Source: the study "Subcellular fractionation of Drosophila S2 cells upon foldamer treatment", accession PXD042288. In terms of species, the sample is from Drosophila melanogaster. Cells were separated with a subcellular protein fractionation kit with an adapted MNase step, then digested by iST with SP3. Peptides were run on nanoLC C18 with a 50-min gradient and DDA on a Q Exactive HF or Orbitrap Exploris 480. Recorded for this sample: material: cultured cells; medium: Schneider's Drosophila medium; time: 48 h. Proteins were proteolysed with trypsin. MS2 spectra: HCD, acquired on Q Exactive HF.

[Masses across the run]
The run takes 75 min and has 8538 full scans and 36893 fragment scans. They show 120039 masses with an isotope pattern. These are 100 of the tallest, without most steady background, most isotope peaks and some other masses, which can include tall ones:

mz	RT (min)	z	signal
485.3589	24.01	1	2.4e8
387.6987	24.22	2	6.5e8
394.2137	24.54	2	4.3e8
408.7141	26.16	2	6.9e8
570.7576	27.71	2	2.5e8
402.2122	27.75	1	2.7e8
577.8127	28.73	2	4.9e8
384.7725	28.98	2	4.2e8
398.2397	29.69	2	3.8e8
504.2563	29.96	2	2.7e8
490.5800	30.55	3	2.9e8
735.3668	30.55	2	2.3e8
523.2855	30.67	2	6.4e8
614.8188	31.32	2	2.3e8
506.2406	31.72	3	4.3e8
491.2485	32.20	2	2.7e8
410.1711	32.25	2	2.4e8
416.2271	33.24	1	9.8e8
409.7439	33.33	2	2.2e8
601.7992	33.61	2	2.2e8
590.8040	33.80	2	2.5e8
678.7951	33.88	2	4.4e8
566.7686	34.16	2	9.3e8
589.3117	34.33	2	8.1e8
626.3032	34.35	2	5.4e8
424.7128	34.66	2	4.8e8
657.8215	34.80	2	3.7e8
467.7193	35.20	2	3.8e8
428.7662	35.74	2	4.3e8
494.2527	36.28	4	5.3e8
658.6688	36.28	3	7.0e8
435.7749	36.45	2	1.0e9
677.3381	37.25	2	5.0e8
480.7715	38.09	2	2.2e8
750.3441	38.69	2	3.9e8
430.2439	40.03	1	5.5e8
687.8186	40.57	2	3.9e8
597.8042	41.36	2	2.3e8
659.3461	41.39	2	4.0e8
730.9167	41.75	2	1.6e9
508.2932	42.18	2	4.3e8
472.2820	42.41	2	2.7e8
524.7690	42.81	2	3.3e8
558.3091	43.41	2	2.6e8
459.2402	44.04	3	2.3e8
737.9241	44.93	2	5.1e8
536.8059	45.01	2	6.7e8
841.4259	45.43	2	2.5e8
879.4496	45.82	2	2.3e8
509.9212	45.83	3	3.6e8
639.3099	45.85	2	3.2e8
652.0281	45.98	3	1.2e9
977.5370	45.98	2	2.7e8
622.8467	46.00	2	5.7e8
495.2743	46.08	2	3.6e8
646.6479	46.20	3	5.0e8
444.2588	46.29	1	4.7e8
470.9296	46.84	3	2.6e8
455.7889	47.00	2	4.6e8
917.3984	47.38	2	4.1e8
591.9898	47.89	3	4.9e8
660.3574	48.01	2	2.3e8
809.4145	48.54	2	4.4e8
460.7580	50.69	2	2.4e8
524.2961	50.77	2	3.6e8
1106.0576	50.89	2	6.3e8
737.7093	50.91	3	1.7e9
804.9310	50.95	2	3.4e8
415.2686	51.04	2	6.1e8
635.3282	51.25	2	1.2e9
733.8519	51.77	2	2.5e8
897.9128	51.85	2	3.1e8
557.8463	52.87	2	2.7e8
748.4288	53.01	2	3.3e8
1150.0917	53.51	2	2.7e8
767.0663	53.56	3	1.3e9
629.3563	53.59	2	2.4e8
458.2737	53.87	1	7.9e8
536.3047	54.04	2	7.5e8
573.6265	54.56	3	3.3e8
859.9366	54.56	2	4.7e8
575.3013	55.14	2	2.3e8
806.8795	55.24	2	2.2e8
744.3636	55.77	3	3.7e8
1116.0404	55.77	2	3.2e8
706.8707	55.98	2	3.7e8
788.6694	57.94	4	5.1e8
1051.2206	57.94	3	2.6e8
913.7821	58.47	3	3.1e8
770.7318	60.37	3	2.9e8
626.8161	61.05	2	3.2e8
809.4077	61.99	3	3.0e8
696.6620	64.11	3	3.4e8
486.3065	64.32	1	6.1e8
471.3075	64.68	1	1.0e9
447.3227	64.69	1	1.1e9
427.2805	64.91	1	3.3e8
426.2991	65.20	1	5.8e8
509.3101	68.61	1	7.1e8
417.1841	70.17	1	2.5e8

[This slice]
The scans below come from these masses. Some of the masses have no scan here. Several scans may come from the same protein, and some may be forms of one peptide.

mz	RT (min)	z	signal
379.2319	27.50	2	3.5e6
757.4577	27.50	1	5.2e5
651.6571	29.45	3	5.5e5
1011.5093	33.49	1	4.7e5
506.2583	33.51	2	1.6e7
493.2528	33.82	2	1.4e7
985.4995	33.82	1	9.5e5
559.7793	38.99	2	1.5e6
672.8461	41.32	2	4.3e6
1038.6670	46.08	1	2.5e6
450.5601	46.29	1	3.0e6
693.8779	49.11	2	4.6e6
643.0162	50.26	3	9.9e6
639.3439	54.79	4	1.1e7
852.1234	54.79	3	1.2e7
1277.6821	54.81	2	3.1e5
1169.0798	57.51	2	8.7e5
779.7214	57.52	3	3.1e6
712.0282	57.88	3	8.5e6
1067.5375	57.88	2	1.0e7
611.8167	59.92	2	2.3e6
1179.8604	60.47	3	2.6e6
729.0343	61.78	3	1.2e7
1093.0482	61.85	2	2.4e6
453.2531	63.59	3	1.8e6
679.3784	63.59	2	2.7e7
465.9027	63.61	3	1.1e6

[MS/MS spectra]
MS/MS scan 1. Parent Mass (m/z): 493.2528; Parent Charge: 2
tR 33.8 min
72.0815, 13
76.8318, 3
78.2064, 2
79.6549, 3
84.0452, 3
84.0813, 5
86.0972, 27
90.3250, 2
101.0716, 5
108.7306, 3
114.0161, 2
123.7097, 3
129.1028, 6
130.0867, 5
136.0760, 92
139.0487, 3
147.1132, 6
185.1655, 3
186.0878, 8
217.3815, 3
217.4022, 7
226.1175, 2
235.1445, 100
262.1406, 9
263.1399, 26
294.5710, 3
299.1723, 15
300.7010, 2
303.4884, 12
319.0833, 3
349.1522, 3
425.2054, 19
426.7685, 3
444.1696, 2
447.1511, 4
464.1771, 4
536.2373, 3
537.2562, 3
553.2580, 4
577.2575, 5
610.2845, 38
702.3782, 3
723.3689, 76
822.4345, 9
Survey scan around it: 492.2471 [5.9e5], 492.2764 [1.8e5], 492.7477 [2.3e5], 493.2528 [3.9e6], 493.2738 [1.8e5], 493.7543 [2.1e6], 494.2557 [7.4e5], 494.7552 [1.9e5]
Candidates:
1) YVIGQYDK | very high, 99%
From: LD34157p (Dmel\CG10184, Q9VCK6)
Annotated peaks: 72.08 is imm. V, 84.05 is imm. Q-NH3, 84.08 is imm. K-NH3, 86.10 is imm. L/I, 101.07 is imm. Q, 129.10 is y1-H2O, 130.09 is y1-NH3, 136.08 is imm. Y, 147.11 is y1, 186.09 is int. GQ, 235.14 is a2, 262.14 is y2, 263.14 is b2, 299.17 is int. IGQ, 349.15 is int. GQY, 425.21 is y3, 464.18 is int. GQYD, 536.24 is y4-NH3, 553.26 is y4, 610.28 is y5, 723.37 is y6, 822.43 is y7

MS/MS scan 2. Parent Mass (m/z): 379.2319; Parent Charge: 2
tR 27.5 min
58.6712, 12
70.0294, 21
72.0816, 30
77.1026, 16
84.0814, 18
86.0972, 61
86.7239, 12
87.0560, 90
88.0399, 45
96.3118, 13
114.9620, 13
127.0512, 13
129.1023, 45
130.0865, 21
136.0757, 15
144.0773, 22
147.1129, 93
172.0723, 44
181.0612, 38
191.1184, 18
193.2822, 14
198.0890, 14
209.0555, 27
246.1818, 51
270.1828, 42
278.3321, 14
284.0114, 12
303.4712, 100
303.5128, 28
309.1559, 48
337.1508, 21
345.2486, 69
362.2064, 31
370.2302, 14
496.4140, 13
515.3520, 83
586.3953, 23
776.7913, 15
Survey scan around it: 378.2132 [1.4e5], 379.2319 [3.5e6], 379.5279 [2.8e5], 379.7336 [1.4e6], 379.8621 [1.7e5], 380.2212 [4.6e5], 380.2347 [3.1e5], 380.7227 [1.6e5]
Candidates:
1) NGAGIVVK | very high, 99%
From: LD34157p (Dmel\CG10184, Q9VCK6)
Annotated peaks: 72.08 is imm. V, 84.08 is imm. K-NH3, 86.10 is imm. L/I, 87.06 is a1, 129.10 is y1-H2O, 130.09 is y1-NH3, 144.08 is a2, 147.11 is y1, 172.07 is b2, 246.18 is y2, 270.18 is int. GIV, 345.25 is y3, 370.23 is precursor-H2O(2+), 515.35 is y5, 586.40 is y6

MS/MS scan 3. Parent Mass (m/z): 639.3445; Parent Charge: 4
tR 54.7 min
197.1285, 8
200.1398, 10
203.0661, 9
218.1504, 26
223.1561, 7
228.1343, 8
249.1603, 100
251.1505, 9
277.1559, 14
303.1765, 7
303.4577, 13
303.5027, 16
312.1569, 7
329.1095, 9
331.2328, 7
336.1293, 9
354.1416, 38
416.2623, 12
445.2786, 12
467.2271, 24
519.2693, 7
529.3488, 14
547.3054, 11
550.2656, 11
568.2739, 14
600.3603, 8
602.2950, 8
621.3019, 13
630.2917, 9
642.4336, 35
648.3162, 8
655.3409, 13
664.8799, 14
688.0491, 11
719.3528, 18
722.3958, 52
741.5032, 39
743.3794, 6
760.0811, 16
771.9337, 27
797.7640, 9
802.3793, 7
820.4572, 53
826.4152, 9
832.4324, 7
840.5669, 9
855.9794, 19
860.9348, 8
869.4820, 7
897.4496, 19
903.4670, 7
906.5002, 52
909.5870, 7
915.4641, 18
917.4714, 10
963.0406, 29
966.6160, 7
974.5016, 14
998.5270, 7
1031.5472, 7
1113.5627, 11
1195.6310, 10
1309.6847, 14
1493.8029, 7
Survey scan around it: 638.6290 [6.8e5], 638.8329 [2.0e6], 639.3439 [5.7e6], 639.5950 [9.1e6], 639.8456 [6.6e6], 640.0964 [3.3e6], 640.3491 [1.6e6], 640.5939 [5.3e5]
Candidates:
1) YISEHLTAPVDELGRDSLINIAK | very high, 99%
From: T-complex protein 1 subunit alpha (CCT1, P12613)
Annotated peaks: 197.13 is int. PV, 200.14 is y2-H2O, 203.07 is int. DS, 218.15 is y2, 223.16 is int. HL-CO, 228.13 is int. IN, 249.16 is a2, 251.15 is int. HL, 277.16 is b2, 312.16 is int. PVD, 331.23 is y3, 336.13 is int. SEH-H2O, 354.14 is int. SEH, 445.28 is y4, 467.23 is int. ISEH, 547.31 is y15(3+), 600.36 is y11(2+), 602.30 is a5, 630.29 is b5, 664.88 is y12(2+), 688.05 is y19(3+), 722.40 is y13(2+), 743.38 is b6, 760.08 is y21(3+), 771.93 is y14(2+), 797.76 is y22(3+), 820.46 is y15(2+), 826.42 is b7-H2O, 832.43 is b15-H2O(2+), 855.98 is y16(2+), 897.45 is b8-H2O, 906.50 is y17(2+), 915.46 is b8, 963.04 is y18(2+), 1195.63 is b22-H2O(2+)

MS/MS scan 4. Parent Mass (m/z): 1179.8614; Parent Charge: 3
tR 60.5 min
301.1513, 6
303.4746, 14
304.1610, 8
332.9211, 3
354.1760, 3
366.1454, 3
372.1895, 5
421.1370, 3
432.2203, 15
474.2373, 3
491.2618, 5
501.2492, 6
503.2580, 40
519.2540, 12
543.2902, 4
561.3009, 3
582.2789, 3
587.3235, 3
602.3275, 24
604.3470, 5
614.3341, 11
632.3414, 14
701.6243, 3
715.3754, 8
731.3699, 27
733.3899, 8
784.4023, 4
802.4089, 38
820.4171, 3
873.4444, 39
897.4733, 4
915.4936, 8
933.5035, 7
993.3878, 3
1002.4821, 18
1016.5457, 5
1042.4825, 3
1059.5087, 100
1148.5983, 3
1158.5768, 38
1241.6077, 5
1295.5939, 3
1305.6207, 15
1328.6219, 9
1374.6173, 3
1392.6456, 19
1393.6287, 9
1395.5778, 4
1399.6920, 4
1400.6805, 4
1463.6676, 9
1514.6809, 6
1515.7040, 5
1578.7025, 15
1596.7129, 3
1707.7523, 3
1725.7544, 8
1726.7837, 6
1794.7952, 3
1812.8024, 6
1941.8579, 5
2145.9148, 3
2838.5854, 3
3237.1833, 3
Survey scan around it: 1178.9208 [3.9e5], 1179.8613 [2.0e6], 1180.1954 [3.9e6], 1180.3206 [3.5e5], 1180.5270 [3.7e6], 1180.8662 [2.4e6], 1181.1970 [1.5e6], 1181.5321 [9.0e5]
Candidates:
1) ATGAAFITSLTNM(ox)DGEESFDASM(ox)VGEAAEVAQER | very high, 99%
From: T-complex protein 1 subunit alpha (CCT1, P12613)
Annotated peaks: 301.15 is b4, 304.16 is y2, 354.18 is b5-H2O, 372.19 is b5, 421.14 is int. DASM(ox), 432.22 is y3, 491.26 is a6, 501.25 is b6-H2O, 503.26 is y4, 519.25 is b6, 602.33 is y5, 604.35 is a7, 614.33 is b7-H2O, 632.34 is b7, 715.38 is b8-H2O, 731.37 is y6, 733.39 is b8, 784.40 is y7-H2O, 802.41 is y7, 820.42 is b9, 873.44 is y8, 915.49 is b10-H2O, 933.50 is b10, 1002.48 is y9, 1016.55 is b11-H2O, 1042.48 is y10-NH3, 1059.51 is y10, 1148.60 is b12, 1158.58 is y11, 1241.61 is y12-CH4SO, 1305.62 is y12, 1374.62 is y13-H2O, 1392.65 is y13, 1393.63 is b14-NH3, 1399.69 is y14-CH4SO, 1463.67 is y14, 1578.70 is y15, 1596.71 is b16, 1707.75 is b17-H2O, 1725.75 is b17, 1794.80 is b18-H2O, 1812.80 is b18, 1941.86 is y18, 2145.91 is b21

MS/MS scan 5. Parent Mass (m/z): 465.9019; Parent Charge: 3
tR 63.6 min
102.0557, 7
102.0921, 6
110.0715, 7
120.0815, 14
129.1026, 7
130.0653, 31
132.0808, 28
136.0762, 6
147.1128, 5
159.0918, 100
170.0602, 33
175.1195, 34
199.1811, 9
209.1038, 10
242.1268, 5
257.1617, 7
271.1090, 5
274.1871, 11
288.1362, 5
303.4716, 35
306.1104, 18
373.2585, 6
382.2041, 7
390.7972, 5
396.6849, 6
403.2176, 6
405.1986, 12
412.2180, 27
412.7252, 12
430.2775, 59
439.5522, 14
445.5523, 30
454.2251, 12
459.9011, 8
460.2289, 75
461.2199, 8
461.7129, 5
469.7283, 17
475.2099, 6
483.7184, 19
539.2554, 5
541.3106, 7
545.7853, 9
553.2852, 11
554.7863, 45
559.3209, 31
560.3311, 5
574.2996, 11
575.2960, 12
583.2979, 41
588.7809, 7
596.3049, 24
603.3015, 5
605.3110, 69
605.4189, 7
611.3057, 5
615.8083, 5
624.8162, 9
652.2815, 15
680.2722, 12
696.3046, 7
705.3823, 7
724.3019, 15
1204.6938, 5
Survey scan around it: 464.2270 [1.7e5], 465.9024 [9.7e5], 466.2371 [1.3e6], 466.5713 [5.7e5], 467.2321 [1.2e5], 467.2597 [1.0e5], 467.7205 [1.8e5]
Candidates:
1) WTGLDLIEGVVR, carrying a calcium ion in place of two protons (+37.947 Da) at an undetermined site | high, 90%
From: T-complex protein 1 subunit alpha (CCT1, P12613)
Annotated peaks: 102.06 is imm. E, 159.09 is imm. W, 175.12 is y1, 257.16 is y2-NH3, 274.19 is y2, 288.14 is b2, 373.26 is y3, 430.28 is y4, 459.90 is precursor-H2O(3+), 460.23 is precursor-NH3(3+), 461.22 is y8-NH3(2+), 469.73 is y8(2+), 541.31 is y5-H2O, 545.79 is y10-H2O(2+), 554.79 is y10(2+), 559.32 is y5, 596.30 is y11-H2O(2+), 605.31 is y11(2+), 696.30 is a6, 724.30 is b6

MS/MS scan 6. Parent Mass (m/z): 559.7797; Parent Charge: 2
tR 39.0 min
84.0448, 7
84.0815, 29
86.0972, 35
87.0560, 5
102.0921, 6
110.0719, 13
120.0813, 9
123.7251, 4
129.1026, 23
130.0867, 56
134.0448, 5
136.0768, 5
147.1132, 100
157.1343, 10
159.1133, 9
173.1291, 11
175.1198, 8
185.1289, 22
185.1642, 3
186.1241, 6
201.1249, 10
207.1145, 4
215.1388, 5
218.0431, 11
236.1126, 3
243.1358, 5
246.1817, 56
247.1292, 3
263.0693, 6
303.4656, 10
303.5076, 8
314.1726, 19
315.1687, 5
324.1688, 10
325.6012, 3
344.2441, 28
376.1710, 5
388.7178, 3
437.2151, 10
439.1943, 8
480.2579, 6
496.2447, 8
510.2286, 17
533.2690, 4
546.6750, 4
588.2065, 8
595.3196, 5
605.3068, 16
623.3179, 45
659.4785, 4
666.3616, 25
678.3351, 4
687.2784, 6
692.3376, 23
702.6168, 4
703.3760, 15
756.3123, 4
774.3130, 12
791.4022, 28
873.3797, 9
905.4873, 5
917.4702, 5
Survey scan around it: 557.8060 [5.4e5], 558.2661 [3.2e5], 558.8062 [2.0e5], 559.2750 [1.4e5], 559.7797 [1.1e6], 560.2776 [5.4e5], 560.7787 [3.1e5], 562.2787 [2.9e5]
Candidates:
1) SVHDALC[+47.9847]VVK | low, 40%
2) anything else | low, 60%
From: T-complex protein 1 subunit alpha (CCT1, P12613), if the peptide is right
Annotated peaks: 84.08 is imm. K-NH3, 86.10 is imm. L/I, 110.07 is imm. H, 129.10 is y1-H2O, 130.09 is y1-NH3, 147.11 is y1, 157.13 is int. AL-CO, 159.11 is a2, 185.13 is int. AL, 246.18 is y2, 324.17 is b3, 437.22 is int. HDAL, 439.19 is b4, 496.24 is y4, 510.23 is b5, 595.32 is a6, 605.31 is b6-H2O, 623.32 is b6, 774.31 is b7, 873.38 is b8

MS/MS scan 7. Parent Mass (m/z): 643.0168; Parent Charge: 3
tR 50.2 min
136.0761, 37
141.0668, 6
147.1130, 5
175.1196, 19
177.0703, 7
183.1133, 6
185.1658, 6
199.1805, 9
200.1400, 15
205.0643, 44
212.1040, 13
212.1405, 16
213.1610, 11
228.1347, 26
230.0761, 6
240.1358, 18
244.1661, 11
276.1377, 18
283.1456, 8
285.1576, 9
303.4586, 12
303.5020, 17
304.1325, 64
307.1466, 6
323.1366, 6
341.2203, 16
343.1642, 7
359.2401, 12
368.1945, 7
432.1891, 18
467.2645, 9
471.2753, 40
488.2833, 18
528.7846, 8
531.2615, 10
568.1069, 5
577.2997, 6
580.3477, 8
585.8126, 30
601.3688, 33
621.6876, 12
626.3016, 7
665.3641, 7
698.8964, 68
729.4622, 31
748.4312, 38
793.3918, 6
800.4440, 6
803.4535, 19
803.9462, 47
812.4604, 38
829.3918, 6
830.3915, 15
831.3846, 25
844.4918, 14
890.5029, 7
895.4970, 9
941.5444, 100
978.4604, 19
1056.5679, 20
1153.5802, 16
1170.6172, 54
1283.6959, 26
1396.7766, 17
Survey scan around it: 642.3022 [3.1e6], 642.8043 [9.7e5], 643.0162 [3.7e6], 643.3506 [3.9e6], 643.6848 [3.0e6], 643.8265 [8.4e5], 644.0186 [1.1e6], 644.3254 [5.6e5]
Candidates:
1) M(ox)GVQVLINDPDKLEAIR | very high, 99%
From: T-complex protein 1 subunit alpha (CCT1, P12613)
Annotated peaks: 141.07 is b2-CH4SO, 175.12 is y1, 177.07 is a2, 185.17 is int. VL-CO, 200.14 is int. VQ-CO, 205.06 is b2, 213.16 is int. VL, 228.13 is int. VQ, 230.08 is int. ND, 240.14 is b3-CH4SO, 276.14 is a3, 285.16 is int. GVQ, 304.13 is b3, 341.22 is int. QVL, 343.16 is int. IND, 359.24 is y3, 368.19 is b4-CH4SO, 432.19 is b4, 467.26 is b5-CH4SO, 471.28 is y8(2+), 488.28 is y4, 528.78 is y9(2+), 531.26 is b5, 577.30 is y10-NH3(2+), 580.35 is b6-CH4SO, 585.81 is y10(2+), 601.37 is y5, 621.69 is precursor-CH4SO(3+), 698.90 is y12(2+), 729.46 is y6, 748.43 is y13(2+), 803.45 is y14-H2O(2+), 803.95 is y14-NH3(2+), 812.46 is y14(2+), 844.49 is y7, 890.50 is y16(2+), 941.54 is y8, 1056.57 is y9, 1153.58 is y10-NH3, 1170.62 is y10, 1283.70 is y11, 1396.78 is y12

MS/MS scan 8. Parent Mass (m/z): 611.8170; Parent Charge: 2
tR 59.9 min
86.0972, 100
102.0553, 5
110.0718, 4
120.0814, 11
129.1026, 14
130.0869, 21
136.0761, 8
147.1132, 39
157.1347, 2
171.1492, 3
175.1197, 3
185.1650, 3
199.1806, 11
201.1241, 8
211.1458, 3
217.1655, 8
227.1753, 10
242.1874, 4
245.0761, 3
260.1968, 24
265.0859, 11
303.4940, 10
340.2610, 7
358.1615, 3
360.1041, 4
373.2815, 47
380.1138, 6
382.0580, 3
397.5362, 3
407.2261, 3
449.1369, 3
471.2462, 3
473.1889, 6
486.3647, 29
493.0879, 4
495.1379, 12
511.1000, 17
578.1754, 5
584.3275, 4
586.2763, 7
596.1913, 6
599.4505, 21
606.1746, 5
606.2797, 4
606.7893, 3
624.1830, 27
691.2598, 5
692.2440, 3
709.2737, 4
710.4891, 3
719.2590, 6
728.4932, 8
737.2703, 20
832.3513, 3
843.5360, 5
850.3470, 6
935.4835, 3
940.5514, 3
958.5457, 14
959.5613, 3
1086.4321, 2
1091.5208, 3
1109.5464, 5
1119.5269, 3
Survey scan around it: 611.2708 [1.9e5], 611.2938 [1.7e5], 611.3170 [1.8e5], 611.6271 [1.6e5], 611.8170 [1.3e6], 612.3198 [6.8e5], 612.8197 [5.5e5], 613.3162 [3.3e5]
Candidates:
1) IC[+47.9847]DDELILIK | low, 40%
2) anything else | low, 60%
From: T-complex protein 1 subunit alpha (CCT1, P12613), if the peptide is right
Annotated peaks: 86.10 is imm. L/I, 102.06 is imm. E, 129.10 is y1-H2O, 130.09 is y1-NH3, 147.11 is y1, 199.18 is int. LI-CO, 227.18 is int. LI, 242.19 is y2-H2O, 245.08 is int. DE, 260.20 is y2, 265.09 is b2, 340.26 is int. LIL, 358.16 is int. DEL, 360.10 is int. DDE, 373.28 is y3, 380.11 is b3, 382.06 is int. C[+47.9847]DD, 471.25 is int. DELI, 473.19 is int. DDEL, 486.36 is y4, 495.14 is b4, 511.10 is int. C[+47.9847]DDE, 596.19 is a5, 599.45 is y5, 606.17 is b5-H2O, 624.18 is b5, 709.27 is a6, 710.49 is y6-H2O, 719.26 is b6-H2O, 728.49 is y6, 737.27 is b6, 832.35 is b7-H2O, 850.35 is b7, 958.55 is y8, 1091.52 is y9-H2O, 1109.55 is y9

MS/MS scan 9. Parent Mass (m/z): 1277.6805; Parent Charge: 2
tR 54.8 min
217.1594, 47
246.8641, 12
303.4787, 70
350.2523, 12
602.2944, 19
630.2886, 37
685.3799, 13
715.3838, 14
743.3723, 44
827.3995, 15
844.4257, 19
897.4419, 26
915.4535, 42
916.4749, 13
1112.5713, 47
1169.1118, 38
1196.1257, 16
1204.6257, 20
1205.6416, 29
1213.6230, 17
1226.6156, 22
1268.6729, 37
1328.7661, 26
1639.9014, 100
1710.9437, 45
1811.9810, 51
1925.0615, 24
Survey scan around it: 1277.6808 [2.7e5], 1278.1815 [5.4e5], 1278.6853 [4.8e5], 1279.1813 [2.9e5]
The same neutral mass as scan 3, at another charge and at about the same time. Recurring here: that scan's b5, b6 and b8.
Candidates:
1) YISEHLTAPVDELGRDSLINIAK | high, 90%
From: T-complex protein 1 subunit alpha (CCT1, P12613)
Annotated peaks: 602.29 is a5, 630.29 is b5, 743.37 is b6, 844.43 is b7, 897.44 is b8-H2O, 915.45 is b8, 1112.57 is b20(2+), 1169.11 is b21(2+), 1196.13 is y22(2+), 1204.63 is b22(2+), 1226.62 is b11, 1268.67 is precursor-H2O(2+), 1328.77 is y12, 1639.90 is y15, 1710.94 is y16, 1811.98 is y17, 1925.06 is y18

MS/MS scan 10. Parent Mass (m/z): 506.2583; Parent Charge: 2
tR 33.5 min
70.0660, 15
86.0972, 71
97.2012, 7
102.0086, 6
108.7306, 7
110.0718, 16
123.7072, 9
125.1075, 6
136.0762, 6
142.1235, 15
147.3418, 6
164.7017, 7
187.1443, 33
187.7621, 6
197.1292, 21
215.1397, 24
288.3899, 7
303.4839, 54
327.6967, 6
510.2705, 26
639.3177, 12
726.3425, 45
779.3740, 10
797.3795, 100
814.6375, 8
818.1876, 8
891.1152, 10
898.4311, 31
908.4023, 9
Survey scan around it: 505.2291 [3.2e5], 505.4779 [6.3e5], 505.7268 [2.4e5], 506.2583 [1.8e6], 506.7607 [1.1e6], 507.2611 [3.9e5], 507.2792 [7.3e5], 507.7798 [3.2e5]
Candidates:
1) LTASEFSTR | very high, 99%
From: LD34157p (Dmel\CG10184, Q9VCK6)
Annotated peaks: 86.10 is imm. L/I, 187.14 is a2, 197.13 is b2-H2O, 215.14 is b2, 510.27 is y4, 639.32 is y5, 726.34 is y6, 779.37 is y7-H2O, 797.38 is y7, 898.43 is y8

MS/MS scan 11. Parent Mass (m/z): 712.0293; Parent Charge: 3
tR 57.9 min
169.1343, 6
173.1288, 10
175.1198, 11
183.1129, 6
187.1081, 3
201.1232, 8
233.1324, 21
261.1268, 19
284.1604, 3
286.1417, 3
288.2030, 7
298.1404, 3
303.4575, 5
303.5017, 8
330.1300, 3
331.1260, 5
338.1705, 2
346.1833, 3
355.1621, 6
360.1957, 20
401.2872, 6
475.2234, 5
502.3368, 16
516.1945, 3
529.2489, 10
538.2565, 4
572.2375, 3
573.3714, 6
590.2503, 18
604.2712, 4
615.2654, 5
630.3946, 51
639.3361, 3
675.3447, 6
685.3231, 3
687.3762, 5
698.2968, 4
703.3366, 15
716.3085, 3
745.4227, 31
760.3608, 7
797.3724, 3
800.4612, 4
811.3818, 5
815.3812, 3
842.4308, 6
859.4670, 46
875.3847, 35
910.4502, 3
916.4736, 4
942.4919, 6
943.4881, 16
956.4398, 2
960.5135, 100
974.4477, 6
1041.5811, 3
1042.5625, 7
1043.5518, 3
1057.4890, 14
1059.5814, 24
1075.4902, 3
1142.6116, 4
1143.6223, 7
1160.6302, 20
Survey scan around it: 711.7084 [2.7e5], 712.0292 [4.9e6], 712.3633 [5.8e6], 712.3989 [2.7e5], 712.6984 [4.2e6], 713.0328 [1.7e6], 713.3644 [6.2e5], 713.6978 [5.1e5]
Candidates:
1) M(ox)LVDDIGDVTVTNDGATILR | very high, 99%
From: T-complex protein 1 subunit alpha (CCT1, P12613)
Annotated peaks: 173.13 is int. VT-CO, 175.12 is y1, 183.11 is int. VT-H2O, 201.12 is int. VT, 233.13 is a2, 261.13 is b2, 286.14 is int. DIG, 288.20 is y2, 330.13 is int. VDD, 331.13 is int. TND, 360.20 is b3, 401.29 is y3, 475.22 is b4, 502.34 is y4, 572.24 is b5-H2O, 573.37 is y5, 590.25 is b5, 630.39 is y6, 639.34 is b6-CH4SO, 675.34 is a6, 685.32 is b6-H2O, 703.34 is b6, 745.42 is y7, 760.36 is b7, 811.38 is b8-CH4SO, 842.43 is y8-NH3, 859.47 is y8, 875.38 is b8, 910.45 is b9-CH4SO, 942.49 is y9-H2O, 943.49 is y9-NH3, 956.44 is b9-H2O, 960.51 is y9, 974.45 is b9, 1041.58 is y10-H2O, 1042.56 is y10-NH3, 1057.49 is b10-H2O, 1059.58 is y10, 1075.49 is b10, 1142.61 is y11-H2O, 1160.63 is y11

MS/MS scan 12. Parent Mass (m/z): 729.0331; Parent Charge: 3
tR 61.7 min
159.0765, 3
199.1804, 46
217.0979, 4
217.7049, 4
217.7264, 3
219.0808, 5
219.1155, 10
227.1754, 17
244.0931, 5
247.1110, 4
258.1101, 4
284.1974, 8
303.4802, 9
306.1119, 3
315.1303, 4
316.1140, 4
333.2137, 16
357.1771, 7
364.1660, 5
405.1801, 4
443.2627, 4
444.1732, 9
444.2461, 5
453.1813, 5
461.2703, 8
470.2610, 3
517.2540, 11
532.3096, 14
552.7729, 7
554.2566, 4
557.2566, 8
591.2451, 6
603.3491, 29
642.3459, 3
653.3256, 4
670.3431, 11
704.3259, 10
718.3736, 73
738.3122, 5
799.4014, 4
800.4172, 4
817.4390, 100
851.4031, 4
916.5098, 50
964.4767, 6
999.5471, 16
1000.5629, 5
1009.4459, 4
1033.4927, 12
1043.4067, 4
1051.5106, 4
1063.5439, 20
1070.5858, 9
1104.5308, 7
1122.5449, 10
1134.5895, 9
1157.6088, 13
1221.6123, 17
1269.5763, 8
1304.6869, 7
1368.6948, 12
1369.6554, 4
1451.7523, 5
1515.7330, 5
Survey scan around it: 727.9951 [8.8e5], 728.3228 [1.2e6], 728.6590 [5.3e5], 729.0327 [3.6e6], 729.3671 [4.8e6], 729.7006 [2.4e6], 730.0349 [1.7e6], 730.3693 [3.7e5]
Candidates:
1) IIGADAEFFSAM(ox)VVDAAQSVK | very high, 99%
From: T-complex protein 1 subunit alpha (CCT1, P12613)
Annotated peaks: 159.08 is int. SA, 199.18 is a2, 219.08 is int. AM(ox), 219.12 is int. M(ox)V-CO, 227.18 is b2, 244.09 is int. GAD, 247.11 is int. M(ox)V, 258.11 is int. ADA, 284.20 is b3, 306.11 is int. SAM(ox), 315.13 is int. GADA, 316.11 is int. DAE, 333.21 is y3, 357.18 is int. IGAD, 405.18 is int. SAM(ox)V, 443.26 is y4-H2O, 444.25 is y4-NH3, 453.18 is int. FSAM(ox), 461.27 is y4, 470.26 is b5, 532.31 is y5, 603.35 is y6, 642.35 is a7, 670.34 is b7, 718.37 is y7, 799.40 is b8-H2O, 800.42 is y8-NH3, 817.44 is y8, 916.51 is y9, 964.48 is b9, 999.55 is y10-CH4SO, 1033.49 is b10-H2O, 1051.51 is b10, 1063.54 is y10, 1070.59 is y11-CH4SO, 1104.53 is b11-H2O, 1122.54 is b11, 1134.59 is y11, 1157.61 is y12-CH4SO, 1221.61 is y12, 1269.58 is b12, 1304.69 is y13-CH4SO, 1368.69 is y13, 1451.75 is y14-CH4SO

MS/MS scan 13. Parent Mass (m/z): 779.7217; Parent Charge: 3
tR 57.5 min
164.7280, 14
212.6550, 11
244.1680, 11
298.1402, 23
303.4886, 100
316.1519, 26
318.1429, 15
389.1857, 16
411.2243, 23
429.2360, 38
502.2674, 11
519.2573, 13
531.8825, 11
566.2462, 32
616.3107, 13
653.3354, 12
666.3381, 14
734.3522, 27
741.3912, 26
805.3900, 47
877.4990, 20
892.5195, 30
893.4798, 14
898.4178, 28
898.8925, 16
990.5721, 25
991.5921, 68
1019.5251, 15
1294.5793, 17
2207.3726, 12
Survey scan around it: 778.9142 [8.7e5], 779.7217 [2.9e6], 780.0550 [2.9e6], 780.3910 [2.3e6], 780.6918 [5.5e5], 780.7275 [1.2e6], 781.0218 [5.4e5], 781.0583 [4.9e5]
Candidates:
1) ESVLIPGYALNC[+58.0055]TIASQQM[+15.9949]PK | high, 90%
From: T-complex protein 1 subunit alpha (CCT1, P12613)
Annotated peaks: 244.17 is y2, 298.14 is b3-H2O, 316.15 is b3, 389.19 is int. PGYA, 411.22 is b4-H2O, 429.24 is b4, 502.27 is int. PGYAL, 519.26 is y4, 616.31 is int. PGYALN, 734.35 is y6, 741.39 is y7-CH4SO, 805.39 is y7, 898.42 is y16(2+), 1019.53 is y9, 1294.58 is y11

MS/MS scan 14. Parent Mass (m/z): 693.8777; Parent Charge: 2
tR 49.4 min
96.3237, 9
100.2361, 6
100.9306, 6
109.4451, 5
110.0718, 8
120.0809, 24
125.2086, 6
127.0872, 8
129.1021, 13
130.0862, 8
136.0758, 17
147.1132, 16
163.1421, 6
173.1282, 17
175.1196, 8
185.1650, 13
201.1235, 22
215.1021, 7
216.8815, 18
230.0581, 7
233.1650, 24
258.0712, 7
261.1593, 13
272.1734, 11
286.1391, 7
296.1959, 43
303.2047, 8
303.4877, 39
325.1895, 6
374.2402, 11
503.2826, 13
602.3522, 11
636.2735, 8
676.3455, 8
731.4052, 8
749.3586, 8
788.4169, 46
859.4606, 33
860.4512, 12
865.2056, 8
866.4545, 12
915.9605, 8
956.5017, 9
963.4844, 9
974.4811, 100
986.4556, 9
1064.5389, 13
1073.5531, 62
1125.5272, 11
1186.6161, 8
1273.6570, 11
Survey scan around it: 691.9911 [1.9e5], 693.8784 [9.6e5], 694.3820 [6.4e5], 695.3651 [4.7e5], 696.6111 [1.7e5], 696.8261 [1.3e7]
Candidates:
1) LSIVDAGEVEAGVK | very high, 99%
From: LD34157p (Dmel\CG10184, Q9VCK6)
Annotated peaks: 129.10 is y1-H2O, 130.09 is y1-NH3, 147.11 is y1, 173.13 is a2, 201.12 is b2, 215.10 is int. VD, 286.14 is int. VDA, 296.20 is b3-H2O, 303.20 is y3, 374.24 is y4, 503.28 is y5, 602.35 is y6, 788.42 is y8, 859.46 is y9, 866.45 is b9-H2O, 974.48 is y10, 1073.55 is y11, 1273.66 is y13

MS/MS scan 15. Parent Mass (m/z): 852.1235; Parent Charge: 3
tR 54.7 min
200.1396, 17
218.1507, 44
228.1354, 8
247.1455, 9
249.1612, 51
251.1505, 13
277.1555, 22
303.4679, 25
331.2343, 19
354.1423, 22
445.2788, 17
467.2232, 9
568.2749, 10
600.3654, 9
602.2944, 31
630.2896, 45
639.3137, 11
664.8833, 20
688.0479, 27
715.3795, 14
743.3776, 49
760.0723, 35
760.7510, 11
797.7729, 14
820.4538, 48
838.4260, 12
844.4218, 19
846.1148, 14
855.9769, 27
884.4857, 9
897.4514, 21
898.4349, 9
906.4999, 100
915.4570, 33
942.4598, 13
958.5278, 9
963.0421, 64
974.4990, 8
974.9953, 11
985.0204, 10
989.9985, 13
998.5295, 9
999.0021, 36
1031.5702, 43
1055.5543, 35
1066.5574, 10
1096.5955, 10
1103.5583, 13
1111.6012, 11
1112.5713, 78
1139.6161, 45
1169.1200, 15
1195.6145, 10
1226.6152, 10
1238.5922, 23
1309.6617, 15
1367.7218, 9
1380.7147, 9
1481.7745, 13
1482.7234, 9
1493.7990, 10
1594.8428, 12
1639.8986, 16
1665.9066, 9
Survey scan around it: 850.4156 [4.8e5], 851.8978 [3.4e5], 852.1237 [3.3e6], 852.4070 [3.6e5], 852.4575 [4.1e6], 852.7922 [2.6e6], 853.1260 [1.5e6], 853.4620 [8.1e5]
Same neutral mass as scan 3, in a different charge state and at about the same time. The peaks in common include scan 3's y11(2+), y12(2+), y15(2+), y16(2+), y17(2+), y18(2+), y21(3+) and y22(3+).
Candidates:
1) YISEHLTAPVDELGRDSLINIAK | very high, 99%
From: T-complex protein 1 subunit alpha (CCT1, P12613)
Annotated peaks: 200.14 is y2-H2O, 218.15 is y2, 228.14 is int. IN, 249.16 is a2, 251.15 is int. HL, 277.16 is b2, 331.23 is y3, 354.14 is int. SEH, 445.28 is y4, 467.22 is int. ISEH, 600.37 is y11(2+), 602.29 is a5, 630.29 is b5, 664.88 is y12(2+), 715.38 is a6, 743.38 is b6, 760.07 is y21(3+), 797.77 is y22(3+), 820.45 is y15(2+), 844.42 is b7, 846.11 is precursor-H2O(3+), 855.98 is y16(2+), 897.45 is b8-H2O, 906.50 is y17(2+), 915.46 is b8, 942.46 is b17(2+), 963.04 is y18(2+), 990.00 is b18-H2O(2+), 999.00 is b18(2+), 1031.57 is y19(2+), 1055.55 is b19(2+), 1103.56 is b20-H2O(2+), 1112.57 is b20(2+), 1139.62 is y21(2+), 1169.12 is b21(2+), 1195.61 is b22-H2O(2+), 1226.62 is b11, 1639.90 is y15

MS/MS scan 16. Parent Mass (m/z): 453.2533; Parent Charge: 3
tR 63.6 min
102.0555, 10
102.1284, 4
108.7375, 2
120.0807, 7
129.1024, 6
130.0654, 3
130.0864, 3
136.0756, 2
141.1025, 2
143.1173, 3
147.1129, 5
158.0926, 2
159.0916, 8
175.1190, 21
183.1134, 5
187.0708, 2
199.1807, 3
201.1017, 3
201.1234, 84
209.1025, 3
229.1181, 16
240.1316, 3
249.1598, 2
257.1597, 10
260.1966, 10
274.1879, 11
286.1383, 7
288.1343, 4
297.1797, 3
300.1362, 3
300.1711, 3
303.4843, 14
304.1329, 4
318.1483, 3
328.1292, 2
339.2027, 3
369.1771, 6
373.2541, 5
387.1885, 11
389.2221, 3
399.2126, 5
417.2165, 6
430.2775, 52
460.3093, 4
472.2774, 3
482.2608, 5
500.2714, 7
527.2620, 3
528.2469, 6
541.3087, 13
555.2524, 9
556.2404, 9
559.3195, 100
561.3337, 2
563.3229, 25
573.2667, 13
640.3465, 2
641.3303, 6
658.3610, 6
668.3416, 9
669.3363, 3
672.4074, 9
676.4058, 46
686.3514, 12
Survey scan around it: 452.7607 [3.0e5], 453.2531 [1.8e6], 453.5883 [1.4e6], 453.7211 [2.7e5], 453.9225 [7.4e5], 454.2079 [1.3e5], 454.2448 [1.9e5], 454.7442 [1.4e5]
Against scan 5, this peptide measures about 37.95 Da lighter. Shared peaks include that scan's b2, y1, y2, y3, y4 and y5. Moved by the same mass: that scan's b6 to 686.35.
Candidates:
1) WTGLDLIEGVVR | very high, 99%
From: T-complex protein 1 subunit alpha (CCT1, P12613)
Annotated peaks: 102.06 is imm. E, 158.09 is y1-NH3, 159.09 is imm. W, 175.12 is y1, 187.07 is int. EG, 201.12 is int. LD-CO, 229.12 is int. LD, 257.16 is y2-NH3, 274.19 is y2, 286.14 is int. GLD, 288.13 is b2, 373.25 is y3, 387.19 is int. TGLD, 430.28 is y4, 541.31 is y5-H2O, 555.25 is b5-H2O, 559.32 is y5, 573.27 is b5, 668.34 is b6-H2O, 672.41 is y6, 686.35 is b6

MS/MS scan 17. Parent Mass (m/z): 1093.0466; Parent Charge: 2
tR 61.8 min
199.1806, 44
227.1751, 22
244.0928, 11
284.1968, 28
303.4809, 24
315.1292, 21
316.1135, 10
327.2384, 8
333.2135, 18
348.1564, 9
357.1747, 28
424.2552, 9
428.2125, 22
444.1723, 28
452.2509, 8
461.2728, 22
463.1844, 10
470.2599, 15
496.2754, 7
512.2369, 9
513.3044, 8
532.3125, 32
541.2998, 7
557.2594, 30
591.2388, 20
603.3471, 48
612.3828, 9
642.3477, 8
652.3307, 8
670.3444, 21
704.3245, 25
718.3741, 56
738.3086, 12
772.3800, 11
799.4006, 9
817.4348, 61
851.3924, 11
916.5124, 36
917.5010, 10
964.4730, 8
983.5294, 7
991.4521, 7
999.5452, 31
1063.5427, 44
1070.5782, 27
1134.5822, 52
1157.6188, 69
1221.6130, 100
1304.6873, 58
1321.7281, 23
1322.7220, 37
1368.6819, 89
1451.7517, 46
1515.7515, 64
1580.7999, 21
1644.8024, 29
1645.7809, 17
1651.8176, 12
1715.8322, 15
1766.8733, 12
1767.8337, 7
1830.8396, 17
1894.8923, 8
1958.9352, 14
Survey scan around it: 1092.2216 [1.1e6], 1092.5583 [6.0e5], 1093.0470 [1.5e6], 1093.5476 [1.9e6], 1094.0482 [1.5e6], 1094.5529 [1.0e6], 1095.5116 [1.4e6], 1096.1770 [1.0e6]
Same neutral mass as scan 12, in a different charge state and at about the same time. Recurring here: scan 12's y6, y7, y8, y9, y10, y11, y12 and y13.
Candidates:
1) IIGADAEFFSAM(ox)VVDAAQSVK | very high, 99%
From: T-complex protein 1 subunit alpha (CCT1, P12613)
Annotated peaks: 199.18 is a2, 227.18 is b2, 244.09 is int. GAD, 284.20 is b3, 315.13 is int. GADA, 316.11 is int. DAE, 333.21 is y3, 348.16 is int. AEF, 357.17 is int. IGAD, 452.25 is b5-H2O, 461.27 is y4, 463.18 is int. DAEF, 470.26 is b5, 513.30 is a6, 532.31 is y5, 541.30 is b6, 603.35 is y6, 642.35 is a7, 652.33 is b7-H2O, 670.34 is b7, 718.37 is y7, 799.40 is b8-H2O, 817.43 is y8, 916.51 is y9, 964.47 is b9, 999.55 is y10-CH4SO, 1063.54 is y10, 1070.58 is y11-CH4SO, 1134.58 is y11, 1157.62 is y12-CH4SO, 1221.61 is y12, 1304.69 is y13-CH4SO, 1368.68 is y13, 1451.75 is y14-CH4SO, 1515.75 is y14, 1580.80 is y15-CH4SO, 1644.80 is y15, 1715.83 is y16, 1830.84 is y17, 1958.94 is y19

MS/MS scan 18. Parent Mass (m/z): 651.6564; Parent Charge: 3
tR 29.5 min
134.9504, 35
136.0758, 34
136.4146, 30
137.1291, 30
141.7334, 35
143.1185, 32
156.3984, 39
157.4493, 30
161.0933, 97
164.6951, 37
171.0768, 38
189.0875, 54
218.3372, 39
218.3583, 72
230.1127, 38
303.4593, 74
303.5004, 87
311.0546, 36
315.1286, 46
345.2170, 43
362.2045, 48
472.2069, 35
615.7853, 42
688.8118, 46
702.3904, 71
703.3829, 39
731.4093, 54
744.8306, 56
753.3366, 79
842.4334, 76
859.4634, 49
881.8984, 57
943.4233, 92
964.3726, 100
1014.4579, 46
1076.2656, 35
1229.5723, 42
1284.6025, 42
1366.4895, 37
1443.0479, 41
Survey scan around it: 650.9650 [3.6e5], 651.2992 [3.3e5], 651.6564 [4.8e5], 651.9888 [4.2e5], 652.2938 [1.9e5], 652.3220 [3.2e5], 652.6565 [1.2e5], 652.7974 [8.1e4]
Candidates: none found

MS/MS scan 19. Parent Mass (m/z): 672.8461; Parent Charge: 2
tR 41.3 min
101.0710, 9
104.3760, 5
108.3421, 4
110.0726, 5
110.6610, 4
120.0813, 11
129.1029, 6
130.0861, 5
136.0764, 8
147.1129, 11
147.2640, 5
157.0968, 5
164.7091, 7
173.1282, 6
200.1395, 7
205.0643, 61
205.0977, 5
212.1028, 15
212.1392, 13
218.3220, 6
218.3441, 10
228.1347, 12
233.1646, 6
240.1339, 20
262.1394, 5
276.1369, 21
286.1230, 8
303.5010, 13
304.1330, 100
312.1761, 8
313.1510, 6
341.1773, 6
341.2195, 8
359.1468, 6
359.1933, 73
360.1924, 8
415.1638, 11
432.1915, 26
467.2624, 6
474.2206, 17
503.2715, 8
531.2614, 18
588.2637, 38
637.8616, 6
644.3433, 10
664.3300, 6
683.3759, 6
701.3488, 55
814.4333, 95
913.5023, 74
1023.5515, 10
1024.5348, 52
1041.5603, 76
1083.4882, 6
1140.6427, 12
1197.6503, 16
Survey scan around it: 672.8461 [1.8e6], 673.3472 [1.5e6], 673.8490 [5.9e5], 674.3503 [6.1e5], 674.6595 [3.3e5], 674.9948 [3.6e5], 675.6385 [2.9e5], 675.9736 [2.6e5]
Compared with scan 7, this peptide measures about 582.35 Da lighter. Recurring here: that scan's b2, b3, b4 and b5. Shifted by that mass: scan 7's y6 to 147.11 (y1 here), y7 to 262.14 (y2 here), y8 to 359.19 (y3 here), y9 to 474.22 (y4 here), y10 to 588.26 (y5 here).
Candidates:
1) M(ox)GVQVLINDPDK | very high, 99%
From: T-complex protein 1 subunit alpha (CCT1, P12613)
Annotated peaks: 101.07 is imm. Q, 129.10 is y1-H2O, 130.09 is y1-NH3, 147.11 is y1, 157.10 is int. GV, 200.14 is int. VQ-CO, 205.06 is b2, 228.13 is int. VQ, 240.13 is b3-CH4SO, 262.14 is y2, 276.14 is a3, 286.12 is b3-H2O, 304.13 is b3, 341.22 is int. QVL, 359.19 is y3, 415.16 is b4-NH3, 432.19 is b4, 467.26 is b5-CH4SO, 474.22 is y4, 531.26 is b5, 588.26 is y5, 644.34 is b6, 664.33 is precursor-NH3(2+), 701.35 is y6, 814.43 is y7, 913.50 is y8, 1023.55 is y9-H2O, 1024.53 is y9-NH3, 1041.56 is y9, 1197.65 is y11

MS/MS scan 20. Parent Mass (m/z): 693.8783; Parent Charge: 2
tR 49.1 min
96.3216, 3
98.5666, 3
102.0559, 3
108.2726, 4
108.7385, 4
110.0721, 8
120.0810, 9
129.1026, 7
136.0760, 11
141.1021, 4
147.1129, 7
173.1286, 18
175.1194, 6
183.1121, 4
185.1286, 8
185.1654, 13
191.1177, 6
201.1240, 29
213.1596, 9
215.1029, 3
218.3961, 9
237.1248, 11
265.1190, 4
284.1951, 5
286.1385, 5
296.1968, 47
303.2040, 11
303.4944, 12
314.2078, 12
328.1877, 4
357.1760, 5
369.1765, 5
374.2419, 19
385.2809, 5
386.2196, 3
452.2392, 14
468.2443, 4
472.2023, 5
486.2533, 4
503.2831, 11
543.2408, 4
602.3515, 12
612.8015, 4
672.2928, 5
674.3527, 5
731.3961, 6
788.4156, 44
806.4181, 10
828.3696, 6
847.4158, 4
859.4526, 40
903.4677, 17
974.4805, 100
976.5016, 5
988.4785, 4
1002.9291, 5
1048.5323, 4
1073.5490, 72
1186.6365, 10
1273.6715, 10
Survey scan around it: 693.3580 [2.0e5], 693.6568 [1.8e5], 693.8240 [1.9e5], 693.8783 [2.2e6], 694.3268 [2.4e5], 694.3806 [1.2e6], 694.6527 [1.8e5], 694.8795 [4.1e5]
Same precursor as scan 14 and at about the same time. Recurring here: that scan's y4, y5, y6, y8, y9, y10, y11 and y13.
Candidates:
1) LSIVDAGEVEAGVK | very high, 99%
From: LD34157p (Dmel\CG10184, Q9VCK6)
Annotated peaks: 102.06 is imm. E, 129.10 is y1-H2O, 147.11 is y1, 173.13 is a2, 183.11 is b2-H2O, 185.17 is int. IV-CO, 201.12 is b2, 213.16 is int. IV, 215.10 is int. VD, 286.14 is int. VDA, 296.20 is b3-H2O, 303.20 is y3, 314.21 is b3, 328.19 is int. IVD, 357.18 is int. AGEV, 374.24 is y4, 486.25 is y5-NH3, 503.28 is y5, 602.35 is y6, 731.40 is y7, 788.42 is y8, 859.45 is y9, 974.48 is y10, 1073.55 is y11, 1186.64 is y12, 1273.67 is y13

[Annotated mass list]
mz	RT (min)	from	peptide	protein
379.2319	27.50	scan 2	NGAGIVVK	LD34157p (Q9VCK6)
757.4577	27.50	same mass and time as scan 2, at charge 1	NGAGIVVK	LD34157p (Q9VCK6)
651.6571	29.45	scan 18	not assigned	-
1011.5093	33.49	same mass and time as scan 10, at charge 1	LTASEFSTR	LD34157p (Q9VCK6)
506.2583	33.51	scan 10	LTASEFSTR	LD34157p (Q9VCK6)
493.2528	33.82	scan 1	YVIGQYDK	LD34157p (Q9VCK6)
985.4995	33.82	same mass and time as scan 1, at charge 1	YVIGQYDK	LD34157p (Q9VCK6)
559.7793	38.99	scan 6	SVHDALC[+47.9847]VVK (only a guess)	CCT1, if the peptide is right
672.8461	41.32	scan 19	M(ox)GVQVLINDPDK	CCT1
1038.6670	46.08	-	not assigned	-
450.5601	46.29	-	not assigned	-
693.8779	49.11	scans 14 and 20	LSIVDAGEVEAGVK	LD34157p (Q9VCK6)
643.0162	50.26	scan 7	M(ox)GVQVLINDPDKLEAIR	CCT1
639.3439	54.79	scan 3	YISEHLTAPVDELGRDSLINIAK	CCT1
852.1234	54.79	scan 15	YISEHLTAPVDELGRDSLINIAK	CCT1
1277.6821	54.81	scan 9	YISEHLTAPVDELGRDSLINIAK	CCT1
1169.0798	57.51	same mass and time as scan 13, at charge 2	ESVLIPGYALNC[+58.0055]TIASQQM[+15.9949]PK	CCT1
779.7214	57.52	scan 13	ESVLIPGYALNC[+58.0055]TIASQQM[+15.9949]PK	CCT1
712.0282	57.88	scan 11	M(ox)LVDDIGDVTVTNDGATILR	CCT1
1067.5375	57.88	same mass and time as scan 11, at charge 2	M(ox)LVDDIGDVTVTNDGATILR	CCT1
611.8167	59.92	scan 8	IC[+47.9847]DDELILIK (only a guess)	CCT1, if the peptide is right
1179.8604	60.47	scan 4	ATGAAFITSLTNM(ox)DGEESFDASM(ox)VGEAAEVAQER	CCT1
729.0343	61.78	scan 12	IIGADAEFFSAM(ox)VVDAAQSVK	CCT1
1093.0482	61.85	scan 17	IIGADAEFFSAM(ox)VVDAAQSVK	CCT1
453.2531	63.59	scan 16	WTGLDLIEGVVR	CCT1
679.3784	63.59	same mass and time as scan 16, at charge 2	WTGLDLIEGVVR	CCT1
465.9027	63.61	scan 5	WTGLDLIEGVVR and a calcium ion in place of two protons (+37.947 Da), position not fixed by the fragments	CCT1

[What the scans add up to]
- Scans 1, 2, 10, 14 and 20: 4 peptides of LD34157p (Dmel\CG10184, Q9VCK6). These scans cover residues 308-330, 333-340 and 371-378 of its 383 residues.
- Scans 3, 4, 5, 7, 9, 11, 12, 13, 15, 16, 17 and 19: 8 peptides of T-complex protein 1 subunit alpha (CCT1, P12613). These scans cover residues 47-66, 134-156, 163-183, 210-230, 251-267, 325-358 and 488-499 of its 557 residues. Scans 6 and 8 may belong here too.